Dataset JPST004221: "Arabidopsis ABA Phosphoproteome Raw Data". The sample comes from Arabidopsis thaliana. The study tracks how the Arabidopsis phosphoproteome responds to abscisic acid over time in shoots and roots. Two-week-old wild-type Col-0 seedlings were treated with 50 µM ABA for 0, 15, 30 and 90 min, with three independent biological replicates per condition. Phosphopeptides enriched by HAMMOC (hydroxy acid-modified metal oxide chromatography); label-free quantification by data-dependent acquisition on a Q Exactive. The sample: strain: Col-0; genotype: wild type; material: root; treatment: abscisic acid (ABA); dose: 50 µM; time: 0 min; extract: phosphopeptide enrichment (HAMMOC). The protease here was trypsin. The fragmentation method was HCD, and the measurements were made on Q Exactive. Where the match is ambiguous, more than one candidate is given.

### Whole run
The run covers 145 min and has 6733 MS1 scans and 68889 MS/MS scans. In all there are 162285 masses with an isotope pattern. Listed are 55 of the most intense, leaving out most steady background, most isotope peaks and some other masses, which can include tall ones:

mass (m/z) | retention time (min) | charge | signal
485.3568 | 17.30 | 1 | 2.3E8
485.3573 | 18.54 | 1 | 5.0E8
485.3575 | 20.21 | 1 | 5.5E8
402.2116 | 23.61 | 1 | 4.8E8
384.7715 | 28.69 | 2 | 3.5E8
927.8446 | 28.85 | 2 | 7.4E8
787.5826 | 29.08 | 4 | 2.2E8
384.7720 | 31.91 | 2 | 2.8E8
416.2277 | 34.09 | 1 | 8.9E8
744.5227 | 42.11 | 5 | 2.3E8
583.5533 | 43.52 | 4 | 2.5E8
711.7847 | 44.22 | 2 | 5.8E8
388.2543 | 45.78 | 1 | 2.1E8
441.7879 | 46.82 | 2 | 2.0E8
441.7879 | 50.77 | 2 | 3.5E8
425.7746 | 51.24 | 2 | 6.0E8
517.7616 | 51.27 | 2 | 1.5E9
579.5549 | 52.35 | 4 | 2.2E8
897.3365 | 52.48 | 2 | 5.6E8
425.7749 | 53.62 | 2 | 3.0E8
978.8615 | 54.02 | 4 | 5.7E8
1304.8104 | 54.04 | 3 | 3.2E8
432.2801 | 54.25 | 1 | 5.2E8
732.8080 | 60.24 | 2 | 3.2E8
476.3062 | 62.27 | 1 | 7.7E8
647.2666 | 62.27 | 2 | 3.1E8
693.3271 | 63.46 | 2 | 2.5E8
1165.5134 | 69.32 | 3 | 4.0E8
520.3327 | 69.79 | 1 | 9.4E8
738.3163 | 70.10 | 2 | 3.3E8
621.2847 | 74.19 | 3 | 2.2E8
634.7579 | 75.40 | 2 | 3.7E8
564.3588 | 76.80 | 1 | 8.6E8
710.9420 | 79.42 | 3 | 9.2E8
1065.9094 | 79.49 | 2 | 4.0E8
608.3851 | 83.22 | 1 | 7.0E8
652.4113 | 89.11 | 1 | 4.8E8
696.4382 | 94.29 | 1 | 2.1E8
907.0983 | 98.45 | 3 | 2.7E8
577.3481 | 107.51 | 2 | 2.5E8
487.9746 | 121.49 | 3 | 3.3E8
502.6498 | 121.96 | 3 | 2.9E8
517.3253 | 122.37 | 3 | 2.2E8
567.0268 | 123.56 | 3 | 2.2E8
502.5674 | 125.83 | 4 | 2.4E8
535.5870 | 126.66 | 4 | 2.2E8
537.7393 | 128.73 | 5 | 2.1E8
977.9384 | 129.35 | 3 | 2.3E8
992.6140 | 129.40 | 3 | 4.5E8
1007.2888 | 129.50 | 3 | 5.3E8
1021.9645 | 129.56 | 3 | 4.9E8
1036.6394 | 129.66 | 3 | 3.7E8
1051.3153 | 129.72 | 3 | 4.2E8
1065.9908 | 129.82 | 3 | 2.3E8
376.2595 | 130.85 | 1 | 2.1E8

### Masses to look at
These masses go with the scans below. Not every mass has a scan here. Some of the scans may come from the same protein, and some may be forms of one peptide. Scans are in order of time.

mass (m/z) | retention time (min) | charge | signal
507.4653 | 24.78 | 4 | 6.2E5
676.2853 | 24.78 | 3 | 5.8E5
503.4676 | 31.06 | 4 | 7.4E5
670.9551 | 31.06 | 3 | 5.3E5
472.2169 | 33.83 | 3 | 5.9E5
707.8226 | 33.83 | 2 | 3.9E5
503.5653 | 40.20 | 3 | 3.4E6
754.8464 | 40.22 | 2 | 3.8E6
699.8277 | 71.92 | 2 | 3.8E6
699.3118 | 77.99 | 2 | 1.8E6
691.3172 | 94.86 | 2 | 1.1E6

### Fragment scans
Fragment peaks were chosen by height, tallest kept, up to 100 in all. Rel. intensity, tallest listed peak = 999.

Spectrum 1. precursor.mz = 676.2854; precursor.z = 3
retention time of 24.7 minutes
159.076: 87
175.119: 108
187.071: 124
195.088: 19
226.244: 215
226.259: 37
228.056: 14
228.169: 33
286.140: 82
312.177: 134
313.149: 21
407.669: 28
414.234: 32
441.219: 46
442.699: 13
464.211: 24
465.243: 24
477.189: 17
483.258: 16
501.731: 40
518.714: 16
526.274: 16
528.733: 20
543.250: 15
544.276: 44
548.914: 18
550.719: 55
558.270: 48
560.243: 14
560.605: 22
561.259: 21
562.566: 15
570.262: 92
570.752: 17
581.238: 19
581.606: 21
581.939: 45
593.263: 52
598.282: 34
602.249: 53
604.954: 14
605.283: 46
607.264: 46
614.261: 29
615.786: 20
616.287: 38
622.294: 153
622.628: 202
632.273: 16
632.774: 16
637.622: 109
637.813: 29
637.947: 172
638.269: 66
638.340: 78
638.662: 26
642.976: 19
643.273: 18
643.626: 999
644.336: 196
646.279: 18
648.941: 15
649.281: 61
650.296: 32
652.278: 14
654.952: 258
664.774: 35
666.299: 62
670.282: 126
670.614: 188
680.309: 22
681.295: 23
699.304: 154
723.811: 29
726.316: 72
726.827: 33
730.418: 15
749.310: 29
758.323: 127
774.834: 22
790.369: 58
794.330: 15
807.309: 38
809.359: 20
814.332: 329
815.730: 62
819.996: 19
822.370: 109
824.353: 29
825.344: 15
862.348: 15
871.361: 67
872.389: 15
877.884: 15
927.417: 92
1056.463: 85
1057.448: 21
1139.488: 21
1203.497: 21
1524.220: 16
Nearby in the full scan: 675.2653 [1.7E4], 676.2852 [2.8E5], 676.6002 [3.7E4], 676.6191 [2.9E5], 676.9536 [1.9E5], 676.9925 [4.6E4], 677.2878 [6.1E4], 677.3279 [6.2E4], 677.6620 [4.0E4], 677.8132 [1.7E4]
Annotated peaks:
175.119  y1
312.177  y2
441.219  y3
570.262  y4
699.304  y5
814.332  y6
407.669  y6(2+)
927.417  y7
464.211  y7(2+)
1056.463  y8
528.733  y8(2+)
1203.497  y9
602.249  y9(2+)
666.299  y10(2+)
723.811  y11(2+)
807.309  y12(2+)
871.361  y13(2+)
614.261  y14(3+)
637.947  y15(3+)
187.071  b2
286.140  b3
414.234  b4
581.238  b5
824.353  b7
550.719  b9(2+)
607.264  b10(2+)
664.774  b11(2+)
681.295  y5-H2O
1139.488  y9-CH4SO
758.323  y12-H3PO4(2+)
822.370  y13-H3PO4(2+)
862.348  y13-H2O(2+)
483.258  b5-H3PO4
598.282  b6-H3PO4
477.189  b8-H2O(2+)
501.731  b9-H3PO4(2+)
558.270  b10-H3PO4(2+)
615.786  b11-H3PO4(2+)
680.309  b12-H3PO4(2+)
877.884  b15-H3PO4(2+)
159.076  a2
643.626  p-H3PO4(3+)
654.952  p-CH4SO(3+)
670.282  p-H2O(3+)
670.614  p-NH3(3+)
228.169  int(VK)
Plausible peptides:
1. DAVKS(+79.97)DKM(+15.99)EIDEEEHR [very strong, 99%]

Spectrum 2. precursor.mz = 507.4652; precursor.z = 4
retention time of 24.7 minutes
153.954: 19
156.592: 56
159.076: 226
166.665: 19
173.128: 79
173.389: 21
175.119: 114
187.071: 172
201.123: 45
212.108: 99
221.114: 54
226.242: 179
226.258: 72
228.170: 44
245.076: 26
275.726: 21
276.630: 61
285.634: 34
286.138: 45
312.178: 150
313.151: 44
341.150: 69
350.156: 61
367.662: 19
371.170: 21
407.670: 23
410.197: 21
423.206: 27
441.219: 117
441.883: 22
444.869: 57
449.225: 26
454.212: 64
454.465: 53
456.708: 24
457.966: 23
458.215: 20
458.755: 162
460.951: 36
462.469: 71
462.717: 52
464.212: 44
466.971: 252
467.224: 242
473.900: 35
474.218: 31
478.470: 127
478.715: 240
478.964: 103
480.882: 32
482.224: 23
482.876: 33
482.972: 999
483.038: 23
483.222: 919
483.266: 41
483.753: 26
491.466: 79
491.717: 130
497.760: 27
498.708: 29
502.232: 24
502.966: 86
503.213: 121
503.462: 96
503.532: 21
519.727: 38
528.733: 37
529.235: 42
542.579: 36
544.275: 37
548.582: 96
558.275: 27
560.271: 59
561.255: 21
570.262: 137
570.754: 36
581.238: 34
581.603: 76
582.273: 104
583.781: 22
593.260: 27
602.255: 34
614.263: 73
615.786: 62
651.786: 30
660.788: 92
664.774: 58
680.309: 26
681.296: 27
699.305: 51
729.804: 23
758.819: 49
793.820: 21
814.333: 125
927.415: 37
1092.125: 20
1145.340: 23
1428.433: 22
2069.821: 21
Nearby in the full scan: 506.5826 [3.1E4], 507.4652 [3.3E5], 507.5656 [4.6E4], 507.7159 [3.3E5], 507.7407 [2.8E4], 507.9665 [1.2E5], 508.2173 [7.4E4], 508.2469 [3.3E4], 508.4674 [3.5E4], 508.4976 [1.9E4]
Same neutral mass as scan 1, at another charge and at about the same time. Shared peaks include scan 1's y5, y6, y6(2+), y7, y7(2+), y8(2+), y9(2+) and y14(3+).
Annotated peaks:
175.119  y1
312.178  y2
156.592  y2(2+)
441.219  y3
221.114  y3(2+)
570.262  y4
285.634  y4(2+)
699.305  y5
350.156  y5(2+)
814.333  y6
407.670  y6(2+)
927.415  y7
464.212  y7(2+)
528.733  y8(2+)
602.255  y9(2+)
482.876  y11(3+)
614.263  y14(3+)
460.951  y14(4+)
187.071  b2
286.138  b3
581.238  b5
664.774  b11(2+)
793.820  b13(2+)
423.206  y3-H2O
212.108  y3-H2O(2+)
276.630  y4-H2O(2+)
681.296  y5-H2O
341.150  y5-H2O(2+)
519.727  y8-H2O(2+)
558.275  b10-H3PO4(2+)
615.786  b11-H3PO4(2+)
680.309  b12-H3PO4(2+)
159.076  a2
482.972  p-H3PO4(4+)
491.466  p-CH4SO(4+)
502.966  p-H2O(4+)
503.213  p-NH3(4+)
228.170  int(VK)
245.076  int(DE)
483.222  p-H3PO4(4+) 13C
491.717  p-CH4SO(4+) 13C
503.462  p-NH3(4+) 13C
529.235  y8(2+) 13C
Plausible peptides:
1. DAVKS(+79.97)DKM(+15.99)EIDEEEHR [very strong, 99%]

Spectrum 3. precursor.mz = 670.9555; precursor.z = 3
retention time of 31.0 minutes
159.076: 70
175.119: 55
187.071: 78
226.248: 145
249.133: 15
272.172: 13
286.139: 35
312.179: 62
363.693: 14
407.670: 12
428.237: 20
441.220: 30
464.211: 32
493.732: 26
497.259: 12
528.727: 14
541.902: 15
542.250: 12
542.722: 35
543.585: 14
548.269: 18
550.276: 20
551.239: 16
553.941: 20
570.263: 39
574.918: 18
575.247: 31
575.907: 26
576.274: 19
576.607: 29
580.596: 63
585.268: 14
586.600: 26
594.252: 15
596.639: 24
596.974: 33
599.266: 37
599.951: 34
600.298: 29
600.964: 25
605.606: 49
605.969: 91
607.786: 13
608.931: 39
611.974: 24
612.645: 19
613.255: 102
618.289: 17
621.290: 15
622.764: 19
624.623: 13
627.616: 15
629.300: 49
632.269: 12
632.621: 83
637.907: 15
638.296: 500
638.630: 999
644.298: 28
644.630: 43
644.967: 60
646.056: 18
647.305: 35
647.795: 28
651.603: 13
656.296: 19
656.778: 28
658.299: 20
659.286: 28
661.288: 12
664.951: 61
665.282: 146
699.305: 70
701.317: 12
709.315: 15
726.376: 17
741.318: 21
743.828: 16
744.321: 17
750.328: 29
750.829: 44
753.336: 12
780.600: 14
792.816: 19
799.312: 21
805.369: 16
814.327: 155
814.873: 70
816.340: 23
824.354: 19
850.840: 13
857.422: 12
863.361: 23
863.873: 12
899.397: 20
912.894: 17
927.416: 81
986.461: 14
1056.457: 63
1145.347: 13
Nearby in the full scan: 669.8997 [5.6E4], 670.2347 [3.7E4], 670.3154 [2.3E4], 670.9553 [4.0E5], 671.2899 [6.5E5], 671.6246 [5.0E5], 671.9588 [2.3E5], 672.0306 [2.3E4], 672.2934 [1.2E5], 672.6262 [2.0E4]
Against scan 2, this peptide measures about 15.99 Da lighter. Recurring here: that scan's y2, y3, y4, y5, y6, y6(2+), y7 and y7(2+). Shifted by that mass, divided by the ion's charge: scan 2's b11(2+) to 656.778, y9(2+) to 594.252, y14(3+) to 608.931.
Annotated peaks:
175.119  y1
312.179  y2
441.220  y3
570.263  y4
699.305  y5
814.327  y6
407.670  y6(2+)
927.416  y7
464.211  y7(2+)
1056.457  y8
594.252  y9(2+)
658.299  y10(2+)
799.312  y12(2+)
863.361  y13(2+)
575.907  y13(3+)
912.894  y14(2+)
608.931  y14(3+)
187.071  b2
286.139  b3
824.354  b7
542.722  b9(2+)
599.266  b10(2+)
656.778  b11(2+)
750.328  y12-H3PO4(2+)
726.376  b7-H3PO4
363.693  b7-H3PO4(2+)
857.422  b8-H3PO4
986.461  b9-H3PO4
493.732  b9-H3PO4(2+)
550.276  b10-H3PO4(2+)
607.786  b11-H3PO4(2+)
159.076  a2
638.296  p-H3PO4(3+)
664.951  p-H2O(3+)
665.282  p-NH3(3+)
638.630  p-H3PO4(3+) 13C
750.829  y12-H3PO4(2+) 13C
Plausible peptides:
1. DAVKS(+79.97)DKMEIDEEEHR [very strong, 99%]

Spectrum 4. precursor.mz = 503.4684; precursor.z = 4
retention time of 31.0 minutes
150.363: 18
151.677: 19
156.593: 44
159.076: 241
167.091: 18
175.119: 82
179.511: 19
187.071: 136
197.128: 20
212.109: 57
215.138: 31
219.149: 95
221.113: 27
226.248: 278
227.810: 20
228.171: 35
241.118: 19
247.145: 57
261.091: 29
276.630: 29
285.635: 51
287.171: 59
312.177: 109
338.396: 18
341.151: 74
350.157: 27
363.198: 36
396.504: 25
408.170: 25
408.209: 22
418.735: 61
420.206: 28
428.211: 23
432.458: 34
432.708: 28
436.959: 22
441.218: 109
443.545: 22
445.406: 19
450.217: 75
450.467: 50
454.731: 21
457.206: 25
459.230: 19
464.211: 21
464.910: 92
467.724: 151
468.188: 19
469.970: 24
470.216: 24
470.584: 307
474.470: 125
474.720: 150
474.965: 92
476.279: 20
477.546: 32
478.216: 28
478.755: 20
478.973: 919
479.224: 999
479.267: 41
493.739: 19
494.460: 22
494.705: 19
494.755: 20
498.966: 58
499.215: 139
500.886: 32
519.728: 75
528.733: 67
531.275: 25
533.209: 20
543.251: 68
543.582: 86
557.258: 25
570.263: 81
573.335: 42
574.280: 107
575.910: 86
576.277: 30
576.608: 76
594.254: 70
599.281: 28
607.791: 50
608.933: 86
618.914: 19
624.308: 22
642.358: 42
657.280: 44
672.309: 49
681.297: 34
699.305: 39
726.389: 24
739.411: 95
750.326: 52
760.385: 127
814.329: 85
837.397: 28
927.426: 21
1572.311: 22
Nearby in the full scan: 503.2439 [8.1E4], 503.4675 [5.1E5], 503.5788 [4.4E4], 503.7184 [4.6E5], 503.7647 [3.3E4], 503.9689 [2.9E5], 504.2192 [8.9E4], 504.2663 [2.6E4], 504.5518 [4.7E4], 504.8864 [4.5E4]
Same neutral mass as scan 3, at another charge and at about the same time. Recurring here: scan 3's y3, y4, y5, y6, y7(2+), y9(2+), y13(3+) and y14(3+).
Annotated peaks:
175.119  y1
312.177  y2
156.593  y2(2+)
441.218  y3
221.113  y3(2+)
570.263  y4
285.635  y4(2+)
699.305  y5
350.157  y5(2+)
814.329  y6
464.211  y7(2+)
528.733  y8(2+)
594.254  y9(2+)
396.504  y9(3+)
477.546  y11(3+)
533.209  y12(3+)
575.910  y13(3+)
608.933  y14(3+)
187.071  b2
212.109  y3-H2O(2+)
276.630  y4-H2O(2+)
681.297  y5-H2O
341.151  y5-H2O(2+)
519.728  y8-H2O(2+)
750.326  y12-H3PO4(2+)
493.739  b9-H3PO4(2+)
607.791  b11-H3PO4(2+)
672.309  b12-H3PO4(2+)
159.076  a2
478.973  p-H3PO4(4+)
498.966  p-H2O(4+)
499.215  p-NH3(4+)
228.171  int(VK)
261.091  int(ME)
479.224  p-H3PO4(4+) 13C
Plausible peptides:
1. DAVKS(+79.97)DKMEIDEEEHR [very strong, 99%]

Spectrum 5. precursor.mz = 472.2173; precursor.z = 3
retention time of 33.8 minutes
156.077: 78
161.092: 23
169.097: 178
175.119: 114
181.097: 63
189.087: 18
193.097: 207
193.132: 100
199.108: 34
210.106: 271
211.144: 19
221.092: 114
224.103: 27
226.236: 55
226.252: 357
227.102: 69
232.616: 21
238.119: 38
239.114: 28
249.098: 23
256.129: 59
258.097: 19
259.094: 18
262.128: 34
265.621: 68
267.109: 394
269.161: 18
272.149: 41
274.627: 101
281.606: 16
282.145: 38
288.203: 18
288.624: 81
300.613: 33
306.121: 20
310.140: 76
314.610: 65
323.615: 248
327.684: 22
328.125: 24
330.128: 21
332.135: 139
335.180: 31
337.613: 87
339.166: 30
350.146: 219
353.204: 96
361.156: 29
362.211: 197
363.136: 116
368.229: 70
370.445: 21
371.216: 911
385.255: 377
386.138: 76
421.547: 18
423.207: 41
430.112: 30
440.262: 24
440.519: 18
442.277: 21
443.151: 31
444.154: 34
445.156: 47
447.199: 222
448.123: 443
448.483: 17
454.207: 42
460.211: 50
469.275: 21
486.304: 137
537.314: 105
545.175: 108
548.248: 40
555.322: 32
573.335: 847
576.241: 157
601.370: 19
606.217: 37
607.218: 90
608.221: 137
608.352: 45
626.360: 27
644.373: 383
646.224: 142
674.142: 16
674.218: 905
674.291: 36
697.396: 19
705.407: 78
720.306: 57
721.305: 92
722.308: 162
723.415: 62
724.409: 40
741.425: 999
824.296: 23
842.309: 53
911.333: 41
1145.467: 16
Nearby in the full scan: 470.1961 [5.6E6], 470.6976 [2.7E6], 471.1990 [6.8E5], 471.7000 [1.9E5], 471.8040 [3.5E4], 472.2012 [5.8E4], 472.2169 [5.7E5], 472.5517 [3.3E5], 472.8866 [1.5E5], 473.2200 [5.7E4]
Annotated peaks:
175.119  y1
288.203  y2
385.255  y3
193.132  y3(2+)
486.304  y4
573.335  y5
644.373  y6
741.425  y7
371.216  y7(2+)
267.109  b2
448.123  b3
545.175  b4
674.218  b5
337.613  b5(2+)
386.138  b6(2+)
842.309  b7
368.229  y3-NH3
469.275  y4-NH3
555.322  y5-H2O
626.360  y6-H2O
723.415  y7-H2O
362.211  y7-H2O(2+)
249.098  b2-H2O
350.146  b3-H3PO4
430.112  b3-H2O
447.199  b4-H3PO4
224.103  b4-H3PO4(2+)
576.241  b5-H3PO4
288.624  b5-H3PO4(2+)
824.296  b7-H2O
911.333  b8-H2O
239.114  a2
646.224  a5
161.092  int(ST-CO)
169.097  int(PA)
181.097  int(TP-H2O)
189.087  int(ST)
199.108  int(TP)
211.144  int(PL)
227.102  int(PE)
238.119  int(PAS-H2O)
256.129  int(PAS)
Plausible peptides:
1. HET(+79.97)PEPASTPLR [very strong, 99%]

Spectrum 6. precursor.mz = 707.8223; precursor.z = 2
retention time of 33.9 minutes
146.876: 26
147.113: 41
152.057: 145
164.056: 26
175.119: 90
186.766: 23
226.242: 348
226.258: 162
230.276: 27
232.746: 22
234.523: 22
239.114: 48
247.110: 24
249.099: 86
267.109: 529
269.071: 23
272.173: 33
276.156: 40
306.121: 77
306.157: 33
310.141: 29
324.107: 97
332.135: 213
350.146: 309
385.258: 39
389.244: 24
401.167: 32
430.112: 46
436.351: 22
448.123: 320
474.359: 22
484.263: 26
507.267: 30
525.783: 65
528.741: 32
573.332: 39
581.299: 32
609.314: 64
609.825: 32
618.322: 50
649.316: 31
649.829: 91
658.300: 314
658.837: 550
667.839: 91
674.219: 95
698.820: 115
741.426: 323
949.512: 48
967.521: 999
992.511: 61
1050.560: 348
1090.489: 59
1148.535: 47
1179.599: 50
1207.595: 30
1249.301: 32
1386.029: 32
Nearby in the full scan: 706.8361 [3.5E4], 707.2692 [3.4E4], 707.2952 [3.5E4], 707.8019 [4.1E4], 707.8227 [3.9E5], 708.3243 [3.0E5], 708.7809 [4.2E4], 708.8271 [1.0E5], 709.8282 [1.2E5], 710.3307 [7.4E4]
Same neutral mass as scan 5, at another charge and at about the same time. Shared peaks include scan 5's b2, b3, b5, y1, y3, y5 and y7.
Annotated peaks:
175.119  y1
385.258  y3
573.332  y5
741.426  y7
967.521  y9
484.263  y9(2+)
1148.535  y10
267.109  b2
448.123  b3
674.219  b5
949.512  y9-H2O
1050.560  y10-H3PO4
525.783  y10-H3PO4(2+)
1179.599  y11-H3PO4
249.099  b2-H2O
350.146  b3-H3PO4
430.112  b3-H2O
239.114  a2
658.837  p-H3PO4(2+)
698.820  p-H2O(2+)
Plausible peptides:
1. HET(+79.97)PEPASTPLR [very strong, 99%]

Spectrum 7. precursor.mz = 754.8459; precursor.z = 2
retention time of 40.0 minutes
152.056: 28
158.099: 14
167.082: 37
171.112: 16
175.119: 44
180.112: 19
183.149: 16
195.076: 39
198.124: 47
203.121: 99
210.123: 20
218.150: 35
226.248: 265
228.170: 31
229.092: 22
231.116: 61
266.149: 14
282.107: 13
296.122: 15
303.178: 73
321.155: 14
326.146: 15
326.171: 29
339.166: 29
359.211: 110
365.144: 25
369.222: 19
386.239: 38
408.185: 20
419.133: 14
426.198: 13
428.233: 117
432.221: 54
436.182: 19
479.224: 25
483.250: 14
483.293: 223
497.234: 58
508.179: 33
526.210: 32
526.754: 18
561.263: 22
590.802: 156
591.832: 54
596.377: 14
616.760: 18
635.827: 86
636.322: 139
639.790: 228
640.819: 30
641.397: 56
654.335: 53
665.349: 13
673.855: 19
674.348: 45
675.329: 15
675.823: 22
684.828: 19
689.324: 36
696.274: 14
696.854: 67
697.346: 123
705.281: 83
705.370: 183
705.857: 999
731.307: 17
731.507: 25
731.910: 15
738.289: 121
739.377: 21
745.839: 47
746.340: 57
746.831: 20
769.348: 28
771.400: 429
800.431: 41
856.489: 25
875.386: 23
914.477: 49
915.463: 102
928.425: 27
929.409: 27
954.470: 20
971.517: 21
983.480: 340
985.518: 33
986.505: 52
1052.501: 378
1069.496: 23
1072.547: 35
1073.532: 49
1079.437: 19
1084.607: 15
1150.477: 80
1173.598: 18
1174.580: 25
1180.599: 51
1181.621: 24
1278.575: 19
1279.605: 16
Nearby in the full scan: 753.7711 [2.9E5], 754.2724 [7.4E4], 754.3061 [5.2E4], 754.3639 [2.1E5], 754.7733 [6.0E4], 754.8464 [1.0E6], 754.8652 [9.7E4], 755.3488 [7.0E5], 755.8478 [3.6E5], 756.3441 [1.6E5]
Annotated peaks:
175.119  y1
303.178  y2
432.221  y3
561.263  y4
674.348  y5
771.400  y6
983.480  y8
1150.477  y9
1278.575  y10
639.790  y10(2+)
689.324  y11(2+)
231.116  b2
359.211  b3
526.210  b4
738.289  b6
1052.501  y9-H3PO4
526.754  y9-H3PO4(2+)
1180.599  y10-H3PO4
590.802  y10-H3PO4(2+)
428.233  b4-H3PO4
203.121  a2
705.857  p-H3PO4(2+)
745.839  p-H2O(2+)
228.170  int(VK)
326.171  int(DPL)
508.179  int(KS(+79.97)PD)
746.340  p-H2O(2+) 13C
Plausible peptides:
1. MVKS(+79.97)PDPLEEQR [very strong, 99%]

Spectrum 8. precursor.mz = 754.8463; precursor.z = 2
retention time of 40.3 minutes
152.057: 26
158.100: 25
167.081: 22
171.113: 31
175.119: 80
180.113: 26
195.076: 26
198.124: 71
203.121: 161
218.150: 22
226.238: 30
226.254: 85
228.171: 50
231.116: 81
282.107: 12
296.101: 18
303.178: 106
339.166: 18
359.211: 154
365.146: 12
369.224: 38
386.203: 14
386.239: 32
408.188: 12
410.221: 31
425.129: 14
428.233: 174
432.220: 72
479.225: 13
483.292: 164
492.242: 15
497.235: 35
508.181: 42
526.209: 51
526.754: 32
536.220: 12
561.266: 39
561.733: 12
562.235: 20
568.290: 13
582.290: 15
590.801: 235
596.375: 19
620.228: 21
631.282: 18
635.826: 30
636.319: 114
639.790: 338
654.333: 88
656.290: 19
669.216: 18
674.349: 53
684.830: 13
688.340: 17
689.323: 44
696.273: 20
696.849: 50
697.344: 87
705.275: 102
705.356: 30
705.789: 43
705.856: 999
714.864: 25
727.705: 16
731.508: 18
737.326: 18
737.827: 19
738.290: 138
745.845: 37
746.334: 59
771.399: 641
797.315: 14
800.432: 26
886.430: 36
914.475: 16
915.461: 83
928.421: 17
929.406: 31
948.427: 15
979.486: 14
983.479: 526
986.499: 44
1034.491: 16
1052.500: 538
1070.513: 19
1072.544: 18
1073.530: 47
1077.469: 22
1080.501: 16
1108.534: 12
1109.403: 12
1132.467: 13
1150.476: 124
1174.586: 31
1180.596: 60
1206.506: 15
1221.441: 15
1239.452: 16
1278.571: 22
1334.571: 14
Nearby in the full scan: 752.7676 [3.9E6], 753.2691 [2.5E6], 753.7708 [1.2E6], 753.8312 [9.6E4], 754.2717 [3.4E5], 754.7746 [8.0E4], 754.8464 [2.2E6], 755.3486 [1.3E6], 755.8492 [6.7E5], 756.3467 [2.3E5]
The same precursor as scan 7 and at about the same time. The peaks in common include scan 7's y4, y5, y6, y8, y9, y10, y10(2+) and y11(2+).
Annotated peaks:
175.119  y1
303.178  y2
432.220  y3
561.266  y4
674.349  y5
771.399  y6
386.203  y6(2+)
886.430  y7
983.479  y8
492.242  y8(2+)
1150.476  y9
1278.571  y10
639.790  y10(2+)
689.323  y11(2+)
231.116  b2
359.211  b3
526.209  b4
738.290  b6
948.427  b8
1077.469  b9
1206.506  b10
1334.571  b11
1052.500  y9-H3PO4
1132.467  y9-H2O
526.754  y9-H3PO4(2+)
1180.596  y10-H3PO4
590.801  y10-H3PO4(2+)
631.282  y10-NH3(2+)
428.233  b4-H3PO4
979.486  b9-H3PO4
1108.534  b10-H3PO4
203.121  a2
705.856  p-H3PO4(2+)
745.845  p-H2O(2+)
746.334  p-NH3(2+)
228.171  int(VK)
296.101  int(KS(+79.97))
508.181  int(KS(+79.97)PD)
Plausible peptides:
1. MVKS(+79.97)PDPLEEQR [very strong, 99%]

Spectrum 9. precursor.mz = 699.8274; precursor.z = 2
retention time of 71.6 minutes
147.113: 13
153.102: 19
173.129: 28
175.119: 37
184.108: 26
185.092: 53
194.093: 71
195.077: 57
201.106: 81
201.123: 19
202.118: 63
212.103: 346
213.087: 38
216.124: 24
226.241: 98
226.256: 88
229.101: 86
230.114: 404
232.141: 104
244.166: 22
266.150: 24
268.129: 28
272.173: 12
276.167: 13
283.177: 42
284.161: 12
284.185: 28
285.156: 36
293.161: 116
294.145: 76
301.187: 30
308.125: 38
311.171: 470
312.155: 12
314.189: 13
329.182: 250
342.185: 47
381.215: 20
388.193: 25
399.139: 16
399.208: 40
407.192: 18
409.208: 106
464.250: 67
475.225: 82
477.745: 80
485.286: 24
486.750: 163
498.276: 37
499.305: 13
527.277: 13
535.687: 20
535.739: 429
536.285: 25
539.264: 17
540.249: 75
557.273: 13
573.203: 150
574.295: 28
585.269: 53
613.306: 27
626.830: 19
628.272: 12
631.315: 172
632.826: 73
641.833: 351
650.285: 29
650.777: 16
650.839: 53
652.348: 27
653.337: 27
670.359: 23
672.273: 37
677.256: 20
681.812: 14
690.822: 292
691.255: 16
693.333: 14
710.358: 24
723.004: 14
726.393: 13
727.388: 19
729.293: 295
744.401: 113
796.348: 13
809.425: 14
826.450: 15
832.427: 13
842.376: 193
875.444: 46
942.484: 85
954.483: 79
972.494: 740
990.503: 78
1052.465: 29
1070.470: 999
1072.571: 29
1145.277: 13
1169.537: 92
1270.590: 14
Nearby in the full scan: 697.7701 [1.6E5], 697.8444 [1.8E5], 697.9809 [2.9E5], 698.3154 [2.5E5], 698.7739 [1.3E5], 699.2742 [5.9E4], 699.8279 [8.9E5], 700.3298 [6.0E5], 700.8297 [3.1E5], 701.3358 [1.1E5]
Annotated peaks:
175.119  y1
232.141  y2
399.139  y3
573.203  y5
672.273  y6
729.293  y7
842.376  y8
1070.470  y10
535.739  y10(2+)
1169.537  y11
585.269  y11(2+)
1270.590  y12
230.114  b2
329.182  b3
557.273  b5
670.359  b6
826.450  b8
388.193  y4-H3PO4
475.225  y5-H3PO4
574.295  y6-H3PO4
631.315  y7-H3PO4
744.401  y8-H3PO4
875.444  y9-H3PO4
972.494  y10-H3PO4
1052.465  y10-H2O
486.750  y10-H3PO4(2+)
536.285  y11-H3PO4(2+)
212.103  b2-H2O
213.087  b2-NH3
311.171  b3-H2O
312.155  b3-NH3
409.208  b4-NH3
539.264  b5-H2O
540.249  b5-NH3
652.348  b6-H2O
653.337  b6-NH3
710.358  b7-NH3
809.425  b8-NH3
202.118  a2
301.187  a3
650.839  p-H3PO4(2+)
690.822  p-H2O(2+)
173.129  int(TV-CO)
201.106  int(PM-CO)
201.123  int(TV)
229.101  int(PM)
342.185  int(PML)
399.208  int(PMLG)
498.276  int(PMLGV)
Plausible peptides:
1. QTVPMLGVSSS(+79.97)GR [strong, 90%]
2. QTVPMLGVSS(+79.97)SGR [very weak, 5%]
The site of the modification is ambiguous.

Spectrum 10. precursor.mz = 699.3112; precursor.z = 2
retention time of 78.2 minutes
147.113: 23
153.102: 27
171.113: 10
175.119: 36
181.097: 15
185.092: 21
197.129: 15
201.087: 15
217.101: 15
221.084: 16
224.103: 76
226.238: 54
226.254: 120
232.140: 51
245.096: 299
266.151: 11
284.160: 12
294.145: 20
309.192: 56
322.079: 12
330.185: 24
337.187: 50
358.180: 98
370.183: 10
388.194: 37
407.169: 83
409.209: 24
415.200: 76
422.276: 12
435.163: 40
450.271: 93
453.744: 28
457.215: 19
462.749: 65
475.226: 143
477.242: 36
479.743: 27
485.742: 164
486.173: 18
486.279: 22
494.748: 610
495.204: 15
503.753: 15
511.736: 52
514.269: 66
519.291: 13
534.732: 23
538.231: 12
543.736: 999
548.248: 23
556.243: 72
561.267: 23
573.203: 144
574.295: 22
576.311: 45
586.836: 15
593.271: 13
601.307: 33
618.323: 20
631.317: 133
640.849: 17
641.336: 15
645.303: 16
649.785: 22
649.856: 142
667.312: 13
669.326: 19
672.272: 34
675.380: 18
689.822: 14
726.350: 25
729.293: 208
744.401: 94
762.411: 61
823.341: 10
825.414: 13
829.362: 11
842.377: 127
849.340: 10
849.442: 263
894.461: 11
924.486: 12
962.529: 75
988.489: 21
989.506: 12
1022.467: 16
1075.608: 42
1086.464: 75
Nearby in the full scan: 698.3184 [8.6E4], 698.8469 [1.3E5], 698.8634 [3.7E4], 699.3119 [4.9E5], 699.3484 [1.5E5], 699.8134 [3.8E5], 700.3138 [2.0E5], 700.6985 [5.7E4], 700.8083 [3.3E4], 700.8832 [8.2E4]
Compared with scan 9, the neutral mass is about 1.03 Da lighter. Recurring here: that scan's y1, y2, y5, y6, y7 and y8. Moved by the same mass: that scan's b5 to 556.243, b6 to 669.326, b8 to 825.414.
Annotated peaks:
175.119  y1
232.140  y2
486.173  y4
573.203  y5
672.272  y6
729.293  y7
842.377  y8
1086.464  y10
543.736  y10(2+)
593.271  y11(2+)
409.209  b4
556.243  b5
669.326  b6
726.350  b7
825.414  b8
388.194  y4-H3PO4
475.226  y5-H3PO4
574.295  y6-H3PO4
631.317  y7-H3PO4
744.401  y8-H3PO4
988.489  y10-H3PO4
1022.467  y10-CH4SO
494.748  y10-H3PO4(2+)
511.736  y10-CH4SO(2+)
534.732  y10-H2O(2+)
294.145  b3-H2O
538.231  b5-H2O
185.092  a2
284.160  a3
641.336  a6
667.312  p-CH4SO(2+)
171.113  int(LG)
197.129  int(VP)
217.101  int(PM(+15.99)-CO)
245.096  int(PM(+15.99))
358.180  int(PM(+15.99)L)
415.200  int(PM(+15.99)LG)
514.269  int(PM(+15.99)LGV)
Plausible peptides:
1. (-17.03)-QTVPM(+15.99)LGVSSS(+79.97)GR [weak, 55%]
2. (-17.03)-QTVPM(+15.99)LGVSS(+79.97)SGR [weak, 40%]
The site of the modification is ambiguous.

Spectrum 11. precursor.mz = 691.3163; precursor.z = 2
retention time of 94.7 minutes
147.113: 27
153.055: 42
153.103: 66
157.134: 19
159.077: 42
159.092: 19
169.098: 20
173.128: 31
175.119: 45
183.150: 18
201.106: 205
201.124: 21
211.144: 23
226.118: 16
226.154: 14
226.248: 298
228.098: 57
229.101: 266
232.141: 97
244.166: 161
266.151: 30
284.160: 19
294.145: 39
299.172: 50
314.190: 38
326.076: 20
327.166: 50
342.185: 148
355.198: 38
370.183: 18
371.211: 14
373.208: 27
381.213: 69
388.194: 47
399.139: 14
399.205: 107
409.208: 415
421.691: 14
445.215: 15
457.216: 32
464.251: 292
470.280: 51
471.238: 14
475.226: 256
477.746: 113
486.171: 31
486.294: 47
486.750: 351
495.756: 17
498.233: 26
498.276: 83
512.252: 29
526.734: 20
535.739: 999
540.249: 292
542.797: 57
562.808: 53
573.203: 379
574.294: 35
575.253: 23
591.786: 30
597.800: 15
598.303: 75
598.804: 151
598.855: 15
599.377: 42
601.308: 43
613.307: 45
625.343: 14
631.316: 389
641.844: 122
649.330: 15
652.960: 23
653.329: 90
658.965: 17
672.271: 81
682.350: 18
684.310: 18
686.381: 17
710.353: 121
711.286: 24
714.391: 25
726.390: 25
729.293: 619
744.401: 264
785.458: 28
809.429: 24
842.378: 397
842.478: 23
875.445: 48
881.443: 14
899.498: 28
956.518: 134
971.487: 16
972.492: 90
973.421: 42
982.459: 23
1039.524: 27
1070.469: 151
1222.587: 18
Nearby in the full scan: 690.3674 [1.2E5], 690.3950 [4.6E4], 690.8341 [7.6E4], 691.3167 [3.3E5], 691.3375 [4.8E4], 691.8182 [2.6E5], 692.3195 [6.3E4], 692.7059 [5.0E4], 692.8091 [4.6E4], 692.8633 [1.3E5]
Against scan 9, this peptide measures about 17.02 Da lighter. Shared peaks include that scan's y2, y3, y5, y6, y7, y8, y10 and y10(2+). Moved by the same mass: scan 9's b5 to 540.249, b6 to 653.329, b8 to 809.429.
Annotated peaks:
175.119  y1
232.141  y2
399.139  y3
486.171  y4
573.203  y5
672.271  y6
729.293  y7
842.378  y8
421.691  y8(2+)
973.421  y9
1070.469  y10
535.739  y10(2+)
409.208  b4
540.249  b5
653.329  b6
710.353  b7
809.429  b8
388.194  y4-H3PO4
475.226  y5-H3PO4
574.294  y6-H3PO4
631.316  y7-H3PO4
711.286  y7-H2O
744.401  y8-H3PO4
875.445  y9-H3PO4
972.492  y10-H3PO4
486.750  y10-H3PO4(2+)
526.734  y10-H2O(2+)
294.145  b3-H2O
284.160  a3
381.213  a4
512.252  a5
173.128  int(TV-CO)
201.106  int(PM-CO)
201.124  int(TV)
229.101  int(PM)
342.185  int(PML)
399.205  int(PMLG)
498.276  int(PMLGV)
Plausible peptides:
1. (-17.03)-QTVPMLGVSSS(+79.97)GR [strong, 90%]
2. (-17.03)-QTVPMLGVSS(+79.97)SGR [very weak, 5%]
The site of the modification is ambiguous.

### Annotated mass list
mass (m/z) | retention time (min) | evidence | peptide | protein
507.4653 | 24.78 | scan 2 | DAVKS(+79.97)DKM(+15.99)EIDEEEHR | cyclin-dependent kinase (A0A7G2E4R9)
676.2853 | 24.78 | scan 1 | DAVKS(+79.97)DKM(+15.99)EIDEEEHR | cyclin-dependent kinase (A0A7G2E4R9)
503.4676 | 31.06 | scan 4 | DAVKS(+79.97)DKMEIDEEEHR | cyclin-dependent kinase (A0A7G2E4R9)
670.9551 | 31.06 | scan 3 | DAVKS(+79.97)DKMEIDEEEHR | cyclin-dependent kinase (A0A7G2E4R9)
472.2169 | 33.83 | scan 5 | HET(+79.97)PEPASTPLR | cyclin-dependent kinase (A0A7G2E4R9)
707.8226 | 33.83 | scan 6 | HET(+79.97)PEPASTPLR | cyclin-dependent kinase (A0A7G2E4R9)
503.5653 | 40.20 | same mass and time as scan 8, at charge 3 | MVKS(+79.97)PDPLEEQR | cyclin-dependent kinase (A0A7G2E4R9)
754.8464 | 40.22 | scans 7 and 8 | MVKS(+79.97)PDPLEEQR | cyclin-dependent kinase (A0A7G2E4R9)
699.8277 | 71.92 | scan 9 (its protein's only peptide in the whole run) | QTVPMLGVSSS(+79.97)GR (site uncertain) | hypothetical protein (A0A7G2E3X2) (rests on one peptide)
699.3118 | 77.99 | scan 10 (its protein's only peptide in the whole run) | (-17.03)-QTVPM(+15.99)LGVSSS(+79.97)GR (site uncertain) | hypothetical protein (A0A7G2E3X2) (rests on one peptide)
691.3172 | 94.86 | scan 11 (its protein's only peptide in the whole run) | (-17.03)-QTVPMLGVSSS(+79.97)GR (site uncertain) | hypothetical protein (A0A7G2E3X2) (rests on one peptide)

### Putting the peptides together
- Scans 1, 2, 3, 4, 5, 6, 7 and 8: 3 peptides of cyclin-dependent kinase (AT9943_LOCUS4874, A0A7G2E4R9). These scans cover residues 346-361, 381-392 and 725-736 of its 760 residues.